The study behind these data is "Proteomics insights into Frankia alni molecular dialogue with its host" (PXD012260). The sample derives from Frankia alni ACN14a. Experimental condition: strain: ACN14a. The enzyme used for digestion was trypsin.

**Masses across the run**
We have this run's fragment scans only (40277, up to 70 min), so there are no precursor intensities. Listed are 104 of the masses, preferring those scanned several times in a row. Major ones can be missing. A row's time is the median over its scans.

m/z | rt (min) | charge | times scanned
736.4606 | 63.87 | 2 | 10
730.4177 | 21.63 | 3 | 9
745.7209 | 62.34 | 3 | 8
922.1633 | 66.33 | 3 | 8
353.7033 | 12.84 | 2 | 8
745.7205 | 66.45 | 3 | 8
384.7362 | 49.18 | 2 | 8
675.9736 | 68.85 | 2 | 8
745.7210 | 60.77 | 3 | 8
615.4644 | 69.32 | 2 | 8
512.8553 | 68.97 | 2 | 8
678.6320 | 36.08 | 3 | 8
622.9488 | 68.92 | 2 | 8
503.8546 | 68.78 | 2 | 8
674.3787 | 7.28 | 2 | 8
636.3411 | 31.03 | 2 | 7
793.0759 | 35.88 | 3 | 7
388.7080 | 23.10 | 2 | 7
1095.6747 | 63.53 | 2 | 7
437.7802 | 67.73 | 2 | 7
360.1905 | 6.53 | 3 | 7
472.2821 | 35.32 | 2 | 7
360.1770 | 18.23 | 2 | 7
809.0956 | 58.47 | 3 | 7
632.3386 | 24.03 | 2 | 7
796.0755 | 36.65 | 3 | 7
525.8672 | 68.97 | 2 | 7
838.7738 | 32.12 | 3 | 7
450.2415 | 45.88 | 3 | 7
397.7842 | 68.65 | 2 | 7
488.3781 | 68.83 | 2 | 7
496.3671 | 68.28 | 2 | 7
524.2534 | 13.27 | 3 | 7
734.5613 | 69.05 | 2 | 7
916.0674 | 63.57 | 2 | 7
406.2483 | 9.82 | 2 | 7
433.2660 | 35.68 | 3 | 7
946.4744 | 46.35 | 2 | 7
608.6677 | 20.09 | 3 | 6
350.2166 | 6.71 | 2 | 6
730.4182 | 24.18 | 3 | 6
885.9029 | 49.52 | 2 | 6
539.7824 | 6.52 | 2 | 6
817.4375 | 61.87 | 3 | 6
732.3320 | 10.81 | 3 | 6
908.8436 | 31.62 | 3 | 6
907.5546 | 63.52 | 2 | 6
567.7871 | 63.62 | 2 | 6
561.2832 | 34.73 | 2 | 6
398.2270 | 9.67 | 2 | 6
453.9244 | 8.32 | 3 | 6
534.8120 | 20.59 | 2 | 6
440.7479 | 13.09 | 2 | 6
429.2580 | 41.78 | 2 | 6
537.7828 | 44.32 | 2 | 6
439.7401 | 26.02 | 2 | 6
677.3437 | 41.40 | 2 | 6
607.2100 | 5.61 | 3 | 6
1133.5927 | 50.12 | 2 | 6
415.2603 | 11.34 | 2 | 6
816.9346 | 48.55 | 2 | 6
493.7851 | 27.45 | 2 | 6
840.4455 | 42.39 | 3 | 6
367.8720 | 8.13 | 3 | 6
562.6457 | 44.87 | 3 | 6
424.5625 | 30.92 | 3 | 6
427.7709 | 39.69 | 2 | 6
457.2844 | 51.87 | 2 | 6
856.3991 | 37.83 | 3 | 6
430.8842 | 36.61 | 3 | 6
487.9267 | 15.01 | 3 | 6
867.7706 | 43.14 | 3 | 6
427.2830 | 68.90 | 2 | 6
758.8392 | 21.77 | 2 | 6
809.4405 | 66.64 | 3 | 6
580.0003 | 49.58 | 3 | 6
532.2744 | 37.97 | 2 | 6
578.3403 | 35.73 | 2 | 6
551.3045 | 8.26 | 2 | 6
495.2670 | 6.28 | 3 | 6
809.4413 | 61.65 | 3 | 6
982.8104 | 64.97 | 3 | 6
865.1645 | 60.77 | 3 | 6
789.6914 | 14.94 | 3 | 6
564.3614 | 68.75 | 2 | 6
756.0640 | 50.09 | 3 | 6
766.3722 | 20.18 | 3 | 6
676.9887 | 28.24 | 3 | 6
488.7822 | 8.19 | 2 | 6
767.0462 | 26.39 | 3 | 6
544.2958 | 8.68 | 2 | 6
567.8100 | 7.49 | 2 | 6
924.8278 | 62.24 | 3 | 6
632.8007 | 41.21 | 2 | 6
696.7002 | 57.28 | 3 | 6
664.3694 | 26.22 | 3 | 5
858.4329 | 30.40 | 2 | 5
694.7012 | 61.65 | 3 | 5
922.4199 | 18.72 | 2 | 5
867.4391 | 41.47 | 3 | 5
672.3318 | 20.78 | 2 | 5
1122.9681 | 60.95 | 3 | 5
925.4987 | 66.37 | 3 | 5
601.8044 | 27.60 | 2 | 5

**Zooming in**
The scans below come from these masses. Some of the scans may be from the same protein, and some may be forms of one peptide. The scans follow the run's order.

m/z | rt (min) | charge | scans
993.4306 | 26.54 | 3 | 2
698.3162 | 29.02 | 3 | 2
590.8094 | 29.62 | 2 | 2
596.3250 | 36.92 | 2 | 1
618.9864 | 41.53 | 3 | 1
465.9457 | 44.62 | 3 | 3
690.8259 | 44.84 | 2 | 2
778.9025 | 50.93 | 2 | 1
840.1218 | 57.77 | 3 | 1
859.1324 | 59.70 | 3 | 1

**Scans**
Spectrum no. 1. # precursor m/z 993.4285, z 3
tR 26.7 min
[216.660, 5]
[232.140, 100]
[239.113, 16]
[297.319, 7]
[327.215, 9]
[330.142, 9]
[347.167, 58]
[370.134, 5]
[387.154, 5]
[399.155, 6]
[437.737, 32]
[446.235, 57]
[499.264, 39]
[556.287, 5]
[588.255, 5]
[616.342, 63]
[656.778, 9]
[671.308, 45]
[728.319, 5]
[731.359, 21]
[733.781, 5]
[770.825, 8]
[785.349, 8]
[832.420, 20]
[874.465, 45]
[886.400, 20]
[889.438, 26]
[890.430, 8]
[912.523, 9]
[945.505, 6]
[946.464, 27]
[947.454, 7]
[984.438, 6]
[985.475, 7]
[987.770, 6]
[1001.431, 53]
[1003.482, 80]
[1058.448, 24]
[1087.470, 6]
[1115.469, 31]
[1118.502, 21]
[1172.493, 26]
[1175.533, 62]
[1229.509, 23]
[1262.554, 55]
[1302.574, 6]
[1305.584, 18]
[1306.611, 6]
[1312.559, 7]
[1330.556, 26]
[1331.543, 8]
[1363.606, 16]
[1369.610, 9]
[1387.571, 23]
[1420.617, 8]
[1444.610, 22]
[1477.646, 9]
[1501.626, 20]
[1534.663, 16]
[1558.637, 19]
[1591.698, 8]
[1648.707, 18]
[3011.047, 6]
Matched peaks: {"232.14": "y2", "347.17": "y3", "446.24": "y4", "616.34": "y6", "731.36": "y7", "832.42": "y8", "889.44": "y9", "946.46": "y10", "1003.48": "y11", "1118.50": "y12", "1175.53": "y13", "1262.55": "y14", "1363.61": "y15", "1420.62": "y16", "1477.65": "y17", "1534.66": "y18", "1591.70": "y19", "1648.71": "y20", "327.22": "b3", "499.26": "b5", "556.29": "b6", "671.31": "b7", "728.32": "b8", "785.35": "b9", "886.40": "b10", "1001.43": "b11", "1058.45": "b12", "1115.47": "b13", "1172.49": "b14", "1229.51": "b15", "1330.56": "b16", "1387.57": "b17", "1444.61": "b18", "1501.63": "b19", "1558.64": "b20", "330.14": "y3-17", "985.48": "y11-18", "1312.56": "b16-18", "656.78": "b16-18(2+)", "770.83": "b20-18(2+)", "1087.47": "a13", "987.77": "parent-17(3+)"}
Proposed peptides: {"RGIGDGDGGTDGGGGTGGGGGTSGDGGGTDGIVDGR": 0.99}
Protein: Lipid II isoglutaminyl synthase (glutamine-hydrolyzing) subunit GatD (cobQ, Q0RSZ1)

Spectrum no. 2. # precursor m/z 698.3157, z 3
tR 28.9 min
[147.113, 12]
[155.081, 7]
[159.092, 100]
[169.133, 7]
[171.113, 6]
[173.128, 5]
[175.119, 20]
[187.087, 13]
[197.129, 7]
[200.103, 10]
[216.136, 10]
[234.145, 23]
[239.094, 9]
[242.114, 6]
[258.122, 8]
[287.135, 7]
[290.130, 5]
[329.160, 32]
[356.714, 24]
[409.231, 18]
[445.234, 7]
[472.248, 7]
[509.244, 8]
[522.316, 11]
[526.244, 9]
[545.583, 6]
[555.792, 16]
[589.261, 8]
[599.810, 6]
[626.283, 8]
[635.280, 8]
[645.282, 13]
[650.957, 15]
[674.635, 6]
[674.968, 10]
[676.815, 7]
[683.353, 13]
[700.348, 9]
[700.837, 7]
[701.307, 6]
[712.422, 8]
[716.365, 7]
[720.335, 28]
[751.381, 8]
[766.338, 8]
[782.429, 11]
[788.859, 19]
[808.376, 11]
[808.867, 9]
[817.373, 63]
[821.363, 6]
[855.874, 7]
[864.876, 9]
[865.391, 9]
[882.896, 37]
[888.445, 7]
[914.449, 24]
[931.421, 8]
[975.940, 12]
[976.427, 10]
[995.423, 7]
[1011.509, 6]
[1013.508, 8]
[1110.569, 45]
Matched peaks: {"147.11": "y1", "234.15": "y2", "509.24": "y5", "766.34": "y8", "676.82": "y13(2+)", "720.34": "y14(2+)", "788.86": "y15(2+)", "817.37": "y16(2+)", "882.90": "y17(2+)", "975.94": "y18(2+)", "650.96": "y18(3+)", "674.64": "y19(3+)", "329.16": "b3", "526.24": "b10(2+)", "821.36": "b16(2+)", "864.88": "b17(2+)", "216.14": "y2-18", "808.38": "y16-18(2+)", "808.87": "y16-17(2+)", "855.87": "b17-18(2+)", "258.12": "int. AW", "159.09": "immonium W", "674.97": "y19(3+) M+1"}
Proposed peptides: {"AAWMGHSGRPFEAGEGSMSK": 0.99}
Protein: Acyl-CoA dehydrogenase (FRAAL1585, Q0RQD5)

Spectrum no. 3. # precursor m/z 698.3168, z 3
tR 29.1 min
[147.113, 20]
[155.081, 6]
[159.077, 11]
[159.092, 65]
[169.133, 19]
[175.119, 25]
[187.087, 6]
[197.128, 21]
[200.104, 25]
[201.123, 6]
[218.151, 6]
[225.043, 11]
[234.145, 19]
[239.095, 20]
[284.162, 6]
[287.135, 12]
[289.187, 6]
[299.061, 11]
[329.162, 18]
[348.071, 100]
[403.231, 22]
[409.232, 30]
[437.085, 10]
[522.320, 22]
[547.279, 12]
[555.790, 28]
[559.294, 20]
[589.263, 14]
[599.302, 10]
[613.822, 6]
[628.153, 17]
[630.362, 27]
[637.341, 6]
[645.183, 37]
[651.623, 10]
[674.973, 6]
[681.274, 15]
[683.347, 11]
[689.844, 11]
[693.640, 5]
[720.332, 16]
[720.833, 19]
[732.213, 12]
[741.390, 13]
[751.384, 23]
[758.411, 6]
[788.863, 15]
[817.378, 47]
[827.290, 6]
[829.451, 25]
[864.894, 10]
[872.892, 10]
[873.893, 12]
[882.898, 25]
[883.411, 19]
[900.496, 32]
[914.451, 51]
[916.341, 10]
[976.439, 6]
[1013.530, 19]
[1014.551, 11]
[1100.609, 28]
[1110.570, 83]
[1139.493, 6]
Same precursor as scan 2 and at about the same time. Shared peaks include scan 2's b3, b17(2+), y1, y2, y14(2+), y15(2+), y16(2+) and y17(2+).
Matched peaks: {"147.11": "y1", "234.15": "y2", "1139.49": "y11", "720.33": "y14(2+)", "788.86": "y15(2+)", "817.38": "y16(2+)", "882.90": "y17(2+)", "329.16": "b3", "864.89": "b17(2+)", "873.89": "y17-18(2+)", "159.09": "immonium W", "720.83": "y14(2+) M+1"}
Proposed peptides: {"AAWMGHSGRPFEAGEGSMSK": 0.90}
Protein: Acyl-CoA dehydrogenase (FRAAL1585, Q0RQD5)

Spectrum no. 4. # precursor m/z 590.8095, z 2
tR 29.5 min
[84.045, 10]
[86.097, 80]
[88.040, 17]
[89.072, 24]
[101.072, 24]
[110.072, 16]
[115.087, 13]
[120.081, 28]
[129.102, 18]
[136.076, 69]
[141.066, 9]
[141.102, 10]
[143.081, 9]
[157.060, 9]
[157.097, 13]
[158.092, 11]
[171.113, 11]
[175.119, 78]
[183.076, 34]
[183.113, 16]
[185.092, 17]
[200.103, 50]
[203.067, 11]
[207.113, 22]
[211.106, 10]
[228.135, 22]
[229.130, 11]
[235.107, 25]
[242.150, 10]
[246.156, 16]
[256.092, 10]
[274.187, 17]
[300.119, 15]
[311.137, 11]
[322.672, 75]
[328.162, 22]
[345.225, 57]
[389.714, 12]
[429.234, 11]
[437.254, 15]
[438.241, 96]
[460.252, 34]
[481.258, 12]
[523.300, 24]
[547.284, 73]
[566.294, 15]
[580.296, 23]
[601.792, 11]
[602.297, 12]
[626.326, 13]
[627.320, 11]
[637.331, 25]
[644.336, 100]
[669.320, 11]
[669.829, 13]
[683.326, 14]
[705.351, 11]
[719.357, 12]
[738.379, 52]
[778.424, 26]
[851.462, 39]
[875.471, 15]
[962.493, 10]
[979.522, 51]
Matched peaks: {"175.12": "y1", "523.30": "y5", "778.42": "y8", "389.71": "y8(2+)", "875.47": "y9", "438.24": "y9(2+)", "235.11": "b2", "158.09": "y1-17", "429.23": "y9-18(2+)", "207.11": "a2", "547.28": "int. PPGTPP", "120.08": "immonium F"}
Proposed peptides: {"SFAPPGTPPPGR": 0.99}
Protein: Lipid II isoglutaminyl synthase (glutamine-hydrolyzing) subunit GatD (cobQ, Q0RSZ1)

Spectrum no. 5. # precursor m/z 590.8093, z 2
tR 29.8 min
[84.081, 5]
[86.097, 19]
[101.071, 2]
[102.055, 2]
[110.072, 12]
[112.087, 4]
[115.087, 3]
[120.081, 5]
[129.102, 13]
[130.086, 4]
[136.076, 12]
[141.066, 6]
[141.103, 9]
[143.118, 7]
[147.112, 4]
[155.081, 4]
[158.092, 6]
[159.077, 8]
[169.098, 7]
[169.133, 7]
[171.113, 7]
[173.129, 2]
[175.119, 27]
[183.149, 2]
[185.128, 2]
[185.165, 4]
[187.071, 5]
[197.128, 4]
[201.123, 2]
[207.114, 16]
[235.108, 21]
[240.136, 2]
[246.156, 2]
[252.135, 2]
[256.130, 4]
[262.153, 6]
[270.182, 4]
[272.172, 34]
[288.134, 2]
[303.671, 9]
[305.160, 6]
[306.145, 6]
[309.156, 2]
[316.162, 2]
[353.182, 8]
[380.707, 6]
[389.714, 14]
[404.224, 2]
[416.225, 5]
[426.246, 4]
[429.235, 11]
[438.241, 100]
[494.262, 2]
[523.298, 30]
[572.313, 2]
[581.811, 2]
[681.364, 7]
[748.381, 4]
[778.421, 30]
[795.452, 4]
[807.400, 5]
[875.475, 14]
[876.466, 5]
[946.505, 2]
The same precursor as scan 4 and at about the same time. Recurring here: scan 4's b2, y1, y5, y8, y8(2+), y9 and y9(2+).
Matched peaks: {"175.12": "y1", "426.25": "y4", "523.30": "y5", "681.36": "y7", "778.42": "y8", "389.71": "y8(2+)", "875.48": "y9", "438.24": "y9(2+)", "946.51": "y10", "235.11": "b2", "306.15": "b3", "158.09": "y1-17", "303.67": "y6-18(2+)", "380.71": "y8-18(2+)", "429.24": "y9-18(2+)", "288.13": "b3-18", "207.11": "a2", "141.07": "int. GT-18", "141.10": "int. AP-28", "155.08": "int. PG", "159.08": "int. GT", "169.10": "int. AP", "252.14": "int. PPG", "256.13": "int. PGT", "353.18": "int. PPGT", "112.09": "immonium R-17", "120.08": "immonium F"}
Proposed peptides: {"SFAPPGTPPPGR": 0.99}
Protein: Lipid II isoglutaminyl synthase (glutamine-hydrolyzing) subunit GatD (cobQ, Q0RSZ1)

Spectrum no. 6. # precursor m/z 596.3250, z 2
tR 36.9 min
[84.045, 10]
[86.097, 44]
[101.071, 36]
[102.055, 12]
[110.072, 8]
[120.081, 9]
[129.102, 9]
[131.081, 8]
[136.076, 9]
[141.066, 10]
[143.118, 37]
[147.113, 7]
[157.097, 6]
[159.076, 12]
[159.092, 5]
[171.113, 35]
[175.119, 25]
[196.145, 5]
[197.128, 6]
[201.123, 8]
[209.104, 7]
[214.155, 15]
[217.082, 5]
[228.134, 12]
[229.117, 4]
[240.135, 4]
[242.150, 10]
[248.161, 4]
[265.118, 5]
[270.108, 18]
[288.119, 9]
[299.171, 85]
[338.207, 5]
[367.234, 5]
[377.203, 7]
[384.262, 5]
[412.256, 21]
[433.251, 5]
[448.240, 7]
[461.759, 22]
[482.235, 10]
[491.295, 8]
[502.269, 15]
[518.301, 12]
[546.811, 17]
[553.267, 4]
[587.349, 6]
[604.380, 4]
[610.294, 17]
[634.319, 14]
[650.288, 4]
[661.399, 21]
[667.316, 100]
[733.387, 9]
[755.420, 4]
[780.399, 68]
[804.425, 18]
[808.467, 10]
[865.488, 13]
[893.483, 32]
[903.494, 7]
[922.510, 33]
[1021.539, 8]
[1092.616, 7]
Matched peaks: {"175.12": "y1", "482.24": "y4", "553.27": "y5", "610.29": "y6", "667.32": "y7", "780.40": "y8", "893.48": "y9", "1021.54": "y10", "171.11": "b2", "299.17": "b3", "412.26": "b4", "650.29": "y7-17", "502.27": "y10-18(2+)", "143.12": "a2", "384.26": "a4", "214.16": "int. QI-28", "228.13": "int. VQ", "242.15": "int. QI", "84.05": "immonium Q-17", "86.10": "immonium L/I", "101.07": "immonium Q", "136.08": "immonium Y"}
Proposed peptides: {"AVQILGGAGYSR": 0.99}
Protein: Acyl-CoA dehydrogenase (FRAAL1585, Q0RQD5)

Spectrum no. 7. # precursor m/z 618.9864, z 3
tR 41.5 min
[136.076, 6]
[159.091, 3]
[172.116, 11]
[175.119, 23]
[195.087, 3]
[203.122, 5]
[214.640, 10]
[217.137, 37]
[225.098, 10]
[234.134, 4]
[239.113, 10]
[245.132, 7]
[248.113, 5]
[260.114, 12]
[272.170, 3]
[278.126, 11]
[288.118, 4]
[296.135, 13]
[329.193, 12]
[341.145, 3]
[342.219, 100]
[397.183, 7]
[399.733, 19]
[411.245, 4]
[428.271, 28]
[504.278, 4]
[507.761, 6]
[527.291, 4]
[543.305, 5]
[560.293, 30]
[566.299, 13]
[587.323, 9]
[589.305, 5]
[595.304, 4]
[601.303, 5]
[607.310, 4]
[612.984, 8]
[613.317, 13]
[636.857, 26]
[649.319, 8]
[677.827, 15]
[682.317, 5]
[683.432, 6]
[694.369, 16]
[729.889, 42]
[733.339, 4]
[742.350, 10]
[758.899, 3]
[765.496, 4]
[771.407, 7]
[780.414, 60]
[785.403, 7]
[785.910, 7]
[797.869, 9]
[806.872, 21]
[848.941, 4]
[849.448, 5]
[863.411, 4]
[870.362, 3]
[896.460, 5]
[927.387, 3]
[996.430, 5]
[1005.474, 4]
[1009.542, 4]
Matched peaks: {"175.12": "y1", "329.19": "y3", "683.43": "y6", "342.22": "y6(2+)", "399.73": "y7(2+)", "587.32": "y10(2+)", "636.86": "y11(2+)", "694.37": "y12(2+)", "729.89": "y13(2+)", "780.41": "y14(2+)", "848.94": "y15(2+)", "566.30": "y15(3+)", "595.30": "y16(3+)", "296.14": "b3", "397.18": "b4", "682.32": "b7", "896.46": "y8-17", "1009.54": "y9-17", "771.41": "y14-18(2+)", "278.13": "b3-18", "612.98": "parent-18(3+)", "613.32": "parent-17(3+)", "225.10": "int. SH", "239.11": "int. HT", "288.12": "int. TAD", "849.45": "y15(2+) M+1"}
Proposed peptides: {"ASHTADVFLDDVRVPGR": 0.99}
Protein: Acyl-CoA dehydrogenase (FRAAL1585, Q0RQD5)

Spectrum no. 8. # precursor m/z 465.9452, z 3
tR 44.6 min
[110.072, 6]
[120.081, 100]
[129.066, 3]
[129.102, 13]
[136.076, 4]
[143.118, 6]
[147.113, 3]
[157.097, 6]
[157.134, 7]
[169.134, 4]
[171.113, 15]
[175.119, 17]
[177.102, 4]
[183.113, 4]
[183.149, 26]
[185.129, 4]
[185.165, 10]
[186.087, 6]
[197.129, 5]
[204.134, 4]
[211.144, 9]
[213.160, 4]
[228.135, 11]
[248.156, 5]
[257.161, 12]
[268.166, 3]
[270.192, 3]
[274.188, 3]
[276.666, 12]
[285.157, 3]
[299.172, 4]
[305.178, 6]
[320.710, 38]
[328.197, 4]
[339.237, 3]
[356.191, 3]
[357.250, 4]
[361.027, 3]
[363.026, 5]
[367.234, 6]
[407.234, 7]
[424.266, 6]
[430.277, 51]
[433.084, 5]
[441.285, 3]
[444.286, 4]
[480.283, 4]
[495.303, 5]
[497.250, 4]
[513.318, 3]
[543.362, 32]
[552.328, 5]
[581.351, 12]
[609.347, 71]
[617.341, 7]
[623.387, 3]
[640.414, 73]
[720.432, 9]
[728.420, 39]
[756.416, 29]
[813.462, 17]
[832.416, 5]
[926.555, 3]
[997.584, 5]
Matched peaks: {"175.12": "y1", "274.19": "y2", "430.28": "y4", "543.36": "y5", "640.41": "y6", "320.71": "y6(2+)", "270.19": "b2", "424.27": "b4", "495.30": "b5", "248.16": "b5(2+)", "552.33": "b6", "276.67": "b6(2+)", "609.35": "b7", "305.18": "b7(2+)", "756.42": "b8", "257.16": "y2-17", "623.39": "y6-17", "581.35": "a7", "728.42": "a8", "129.07": "int. GA", "129.10": "int. GV-28", "143.12": "int. LG-28", "157.10": "int. GV", "171.11": "int. LG", "183.15": "int. LP-28", "186.09": "int. GAG", "211.14": "int. LP", "268.17": "int. LPG", "367.23": "int. PLGV", "120.08": "immonium F"}
Proposed peptides: {"RLPGAGGFPLGVVR": 0.99}
Protein: Lipid II isoglutaminyl synthase (glutamine-hydrolyzing) subunit GatD (cobQ, Q0RSZ1)

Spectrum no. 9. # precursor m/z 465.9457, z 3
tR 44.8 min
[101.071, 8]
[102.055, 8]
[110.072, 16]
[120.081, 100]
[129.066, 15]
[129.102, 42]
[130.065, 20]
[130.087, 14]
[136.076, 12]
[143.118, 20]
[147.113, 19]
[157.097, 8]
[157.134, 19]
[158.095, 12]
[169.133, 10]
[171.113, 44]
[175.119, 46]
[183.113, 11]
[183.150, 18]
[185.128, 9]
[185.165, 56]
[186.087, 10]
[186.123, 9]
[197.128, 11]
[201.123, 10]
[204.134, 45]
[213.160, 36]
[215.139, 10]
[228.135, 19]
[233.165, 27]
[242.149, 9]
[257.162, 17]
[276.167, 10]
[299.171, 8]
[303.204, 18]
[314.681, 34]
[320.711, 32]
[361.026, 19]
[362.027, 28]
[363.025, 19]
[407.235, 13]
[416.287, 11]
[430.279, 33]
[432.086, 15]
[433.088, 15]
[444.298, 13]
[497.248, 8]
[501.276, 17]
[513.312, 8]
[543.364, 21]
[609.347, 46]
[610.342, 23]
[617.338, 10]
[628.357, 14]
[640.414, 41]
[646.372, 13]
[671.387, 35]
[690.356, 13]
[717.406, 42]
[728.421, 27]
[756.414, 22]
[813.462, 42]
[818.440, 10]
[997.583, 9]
Same precursor as scan 8 and at about the same time. Recurring here: that scan's b7, b8, y1, y4, y5, y6 and y6(2+).
Matched peaks: {"175.12": "y1", "430.28": "y4", "543.36": "y5", "640.41": "y6", "320.71": "y6(2+)", "609.35": "b7", "756.41": "b8", "158.10": "y1-17", "257.16": "y2-17", "407.24": "b4-17", "728.42": "a8", "186.09": "int. GAG", "120.08": "immonium F"}
Proposed peptides: {"RLPGAGGFPLGVVR": 0.90}
Protein: Lipid II isoglutaminyl synthase (glutamine-hydrolyzing) subunit GatD (cobQ, Q0RSZ1)

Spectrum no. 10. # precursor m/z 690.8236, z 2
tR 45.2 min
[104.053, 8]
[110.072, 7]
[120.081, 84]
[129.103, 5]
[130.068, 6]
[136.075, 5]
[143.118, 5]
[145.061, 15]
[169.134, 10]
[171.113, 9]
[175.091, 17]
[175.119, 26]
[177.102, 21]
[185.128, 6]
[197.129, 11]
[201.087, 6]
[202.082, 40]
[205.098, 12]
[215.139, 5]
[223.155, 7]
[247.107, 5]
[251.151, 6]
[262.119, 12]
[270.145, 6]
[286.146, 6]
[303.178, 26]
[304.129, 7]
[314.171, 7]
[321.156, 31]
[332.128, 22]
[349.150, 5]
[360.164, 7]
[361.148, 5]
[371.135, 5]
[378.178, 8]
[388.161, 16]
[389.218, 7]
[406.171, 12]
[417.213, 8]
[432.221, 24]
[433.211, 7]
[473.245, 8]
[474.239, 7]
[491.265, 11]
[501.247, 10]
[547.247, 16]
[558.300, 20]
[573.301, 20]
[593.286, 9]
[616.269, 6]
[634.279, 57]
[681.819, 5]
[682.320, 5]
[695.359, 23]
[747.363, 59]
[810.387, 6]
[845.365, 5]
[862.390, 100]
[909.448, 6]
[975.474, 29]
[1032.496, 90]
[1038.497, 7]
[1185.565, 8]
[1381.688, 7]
Matched peaks: {"175.12": "y1", "303.18": "y2", "432.22": "y3", "547.25": "y4", "862.39": "y7", "975.47": "y8", "1032.50": "y9", "145.06": "b2", "202.08": "b3", "349.15": "b4", "406.17": "b5", "634.28": "b7", "747.36": "b8", "845.37": "y7-17", "388.16": "b5-18", "501.25": "b6-18", "616.27": "b7-18", "321.16": "a4", "378.18": "a5", "681.82": "parent-18(2+)", "143.12": "int. GL-28", "171.11": "int. GL", "177.10": "int. GF-28", "205.10": "int. GF", "262.12": "int. GGF", "433.21": "int. FGLD", "120.08": "immonium F", "682.32": "parent-18(2+) M+1"}
Proposed peptides: {"SGGFGLDLSDEQR": 0.99}
Protein: Acyl-CoA dehydrogenase (FRAAL1585, Q0RQD5)
Apparently also in the isolation window: MAELAATPVFEVDHPASQR, 3+, precursor 690.34. Ions: b3 332.13, y5 558.30, y6 695.36, y7 810.39, y8 909.45, y9 1038.50, y10 1185.57, y12 1381.69

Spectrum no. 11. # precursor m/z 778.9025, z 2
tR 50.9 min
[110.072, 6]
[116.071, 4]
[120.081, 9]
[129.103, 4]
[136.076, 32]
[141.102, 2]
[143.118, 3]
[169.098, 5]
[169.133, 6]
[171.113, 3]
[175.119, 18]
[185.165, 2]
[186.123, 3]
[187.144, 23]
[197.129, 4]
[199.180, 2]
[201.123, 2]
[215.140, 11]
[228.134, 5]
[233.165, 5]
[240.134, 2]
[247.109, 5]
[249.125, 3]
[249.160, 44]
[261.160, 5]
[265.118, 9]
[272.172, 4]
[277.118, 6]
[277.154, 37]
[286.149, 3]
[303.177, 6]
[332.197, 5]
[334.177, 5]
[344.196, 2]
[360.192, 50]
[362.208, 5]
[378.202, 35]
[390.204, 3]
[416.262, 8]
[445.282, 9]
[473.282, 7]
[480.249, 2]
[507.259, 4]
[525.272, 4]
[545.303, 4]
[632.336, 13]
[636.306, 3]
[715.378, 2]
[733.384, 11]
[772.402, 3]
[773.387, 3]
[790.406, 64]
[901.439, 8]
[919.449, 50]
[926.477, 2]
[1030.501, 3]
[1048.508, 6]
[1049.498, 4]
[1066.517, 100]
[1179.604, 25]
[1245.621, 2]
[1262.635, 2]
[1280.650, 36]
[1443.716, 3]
Matched peaks: {"175.12": "y1", "303.18": "y2", "416.26": "y3", "545.30": "y4", "632.34": "y5", "733.38": "y6", "790.41": "y7", "919.45": "y8", "1066.52": "y9", "1179.60": "y10", "1280.65": "y11", "1443.72": "y12", "277.15": "b2", "378.20": "b3", "286.15": "y2-17", "715.38": "y6-18", "772.40": "y7-18", "773.39": "y7-17", "901.44": "y8-18", "1048.51": "y9-18", "1049.50": "y9-17", "1262.64": "y11-18", "360.19": "b3-18", "249.16": "a2", "187.14": "int. TI-28", "197.13": "int. TI-18", "215.14": "int. TI", "233.17": "int. IF-28", "247.11": "int. YT-18", "249.13": "int. FE-28", "261.16": "int. IF", "265.12": "int. YT", "277.12": "int. FE", "344.20": "int. TIF-18", "362.21": "int. TIF", "390.20": "int. IFE", "525.27": "int. YTIF", "120.08": "immonium F", "136.08": "immonium Y"}
Proposed peptides: {"IYTIFEGTSEIQR": 0.99}
Protein: Acyl-CoA dehydrogenase (FRAAL1585, Q0RQD5)

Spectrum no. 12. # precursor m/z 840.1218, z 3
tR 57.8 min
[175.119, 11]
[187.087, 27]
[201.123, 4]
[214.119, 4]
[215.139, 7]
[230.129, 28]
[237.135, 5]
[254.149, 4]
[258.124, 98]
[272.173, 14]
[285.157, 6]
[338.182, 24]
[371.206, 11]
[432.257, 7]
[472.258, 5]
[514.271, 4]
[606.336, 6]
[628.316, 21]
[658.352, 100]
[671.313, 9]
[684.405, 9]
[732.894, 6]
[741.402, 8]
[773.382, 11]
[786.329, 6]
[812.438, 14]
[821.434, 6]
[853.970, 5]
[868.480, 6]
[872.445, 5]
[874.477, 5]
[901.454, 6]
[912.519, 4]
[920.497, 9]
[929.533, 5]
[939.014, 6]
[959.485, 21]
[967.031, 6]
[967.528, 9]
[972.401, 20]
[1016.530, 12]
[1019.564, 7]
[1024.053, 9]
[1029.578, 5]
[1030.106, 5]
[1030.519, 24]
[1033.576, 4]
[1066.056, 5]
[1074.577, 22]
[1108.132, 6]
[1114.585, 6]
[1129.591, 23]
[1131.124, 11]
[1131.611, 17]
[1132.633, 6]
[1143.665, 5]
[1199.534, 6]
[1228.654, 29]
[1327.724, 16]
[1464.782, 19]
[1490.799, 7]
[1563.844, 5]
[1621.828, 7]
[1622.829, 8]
Matched peaks: {"175.12": "y1", "432.26": "y4", "658.35": "y6", "773.38": "y7", "872.45": "y8", "959.49": "y9", "1030.52": "y10", "1129.59": "y11", "1228.65": "y12", "1327.72": "y13", "1464.78": "y14", "732.89": "y14(2+)", "1563.84": "y15", "967.03": "y20(2+)", "1024.05": "y21(2+)", "1074.58": "y22(2+)", "1131.12": "y23(2+)", "258.12": "b2", "371.21": "b3", "472.26": "b4", "1066.06": "y22-17(2+)", "230.13": "a2", "215.14": "int. IT", "237.14": "int. VH", "967.53": "y20(2+) M+1"}
Proposed peptides: {"AWITNGGIAAVHVVVASVDPELGSR": 0.99}
Protein: Acyl-CoA dehydrogenase (FRAAL1585, Q0RQD5)

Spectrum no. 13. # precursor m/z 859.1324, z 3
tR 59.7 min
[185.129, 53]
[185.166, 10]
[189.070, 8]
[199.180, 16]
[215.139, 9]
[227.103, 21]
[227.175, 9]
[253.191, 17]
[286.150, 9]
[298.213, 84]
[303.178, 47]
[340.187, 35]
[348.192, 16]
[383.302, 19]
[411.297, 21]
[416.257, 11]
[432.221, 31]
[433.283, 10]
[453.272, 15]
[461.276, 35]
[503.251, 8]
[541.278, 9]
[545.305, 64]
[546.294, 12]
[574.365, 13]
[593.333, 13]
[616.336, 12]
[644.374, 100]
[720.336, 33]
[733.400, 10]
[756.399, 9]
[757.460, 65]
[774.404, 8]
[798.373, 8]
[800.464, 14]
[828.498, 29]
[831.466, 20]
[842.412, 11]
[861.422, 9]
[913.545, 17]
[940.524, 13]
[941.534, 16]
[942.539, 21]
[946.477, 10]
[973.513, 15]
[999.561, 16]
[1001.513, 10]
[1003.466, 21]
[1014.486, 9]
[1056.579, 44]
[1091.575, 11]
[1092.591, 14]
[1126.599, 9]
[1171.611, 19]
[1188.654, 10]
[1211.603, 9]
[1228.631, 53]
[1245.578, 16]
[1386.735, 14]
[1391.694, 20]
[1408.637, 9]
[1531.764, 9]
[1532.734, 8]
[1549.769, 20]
Matched peaks: {"303.18": "y2", "432.22": "y3", "545.31": "y4", "644.37": "y5", "757.46": "y6", "828.50": "y7", "942.54": "y8", "999.56": "y9", "1056.58": "y10", "1171.61": "y11", "1228.63": "y12", "1391.69": "y13", "1549.77": "y15", "1001.51": "y19(2+)", "185.13": "b2", "298.21": "b3", "411.30": "b4", "574.37": "b5", "800.46": "b7", "913.55": "b8", "286.15": "y2-17", "1211.60": "y12-17", "1531.76": "y15-18", "1532.73": "y15-17", "383.30": "a4", "199.18": "int. LI-28", "227.10": "int. PE", "227.18": "int. LI", "340.19": "int. PEL", "453.27": "int. PELL", "461.28": "int. ALIY", "503.25": "int. IYPE"}
Proposed peptides: {"IALIYPELLGTYGDGGNAIVLEQR": 0.99}
Protein: Lipid II isoglutaminyl synthase (glutamine-hydrolyzing) subunit GatD (cobQ, Q0RSZ1)

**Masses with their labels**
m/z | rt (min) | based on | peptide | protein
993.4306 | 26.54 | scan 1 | RGIGDGDGGTDGGGGTGGGGGTSGDGGGTDGIVDGR | cobQ
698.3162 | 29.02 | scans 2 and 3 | AAWMGHSGRPFEAGEGSMSK | Acyl-CoA dehydrogenase (Q0RQD5)
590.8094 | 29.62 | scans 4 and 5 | SFAPPGTPPPGR | cobQ
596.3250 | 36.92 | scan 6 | AVQILGGAGYSR | Acyl-CoA dehydrogenase (Q0RQD5)
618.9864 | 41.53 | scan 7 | ASHTADVFLDDVRVPGR | Acyl-CoA dehydrogenase (Q0RQD5)
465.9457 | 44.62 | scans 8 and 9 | RLPGAGGFPLGVVR | cobQ
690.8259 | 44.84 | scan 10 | SGGFGLDLSDEQR | Acyl-CoA dehydrogenase (Q0RQD5)
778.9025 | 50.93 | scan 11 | IYTIFEGTSEIQR | Acyl-CoA dehydrogenase (Q0RQD5)
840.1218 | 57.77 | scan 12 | AWITNGGIAAVHVVVASVDPELGSR | Acyl-CoA dehydrogenase (Q0RQD5)
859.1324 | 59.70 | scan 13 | IALIYPELLGTYGDGGNAIVLEQR | cobQ

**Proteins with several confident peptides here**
- Scans 1, 4, 5, 8, 9 and 13: 4 peptides of Lipid II isoglutaminyl synthase (glutamine-hydrolyzing) subunit GatD (cobQ, Q0RSZ1). These scans cover residues 9-32, 125-136 and 166-215 of its 267 residues.
- Scans 2, 3, 6, 7, 10, 11 and 12: 6 peptides of Acyl-CoA dehydrogenase (FRAAL1585, Q0RQD5). These scans cover residues 2-14, 162-186, 213-229, 323-342, 356-367 and 380-392 of its 405 residues.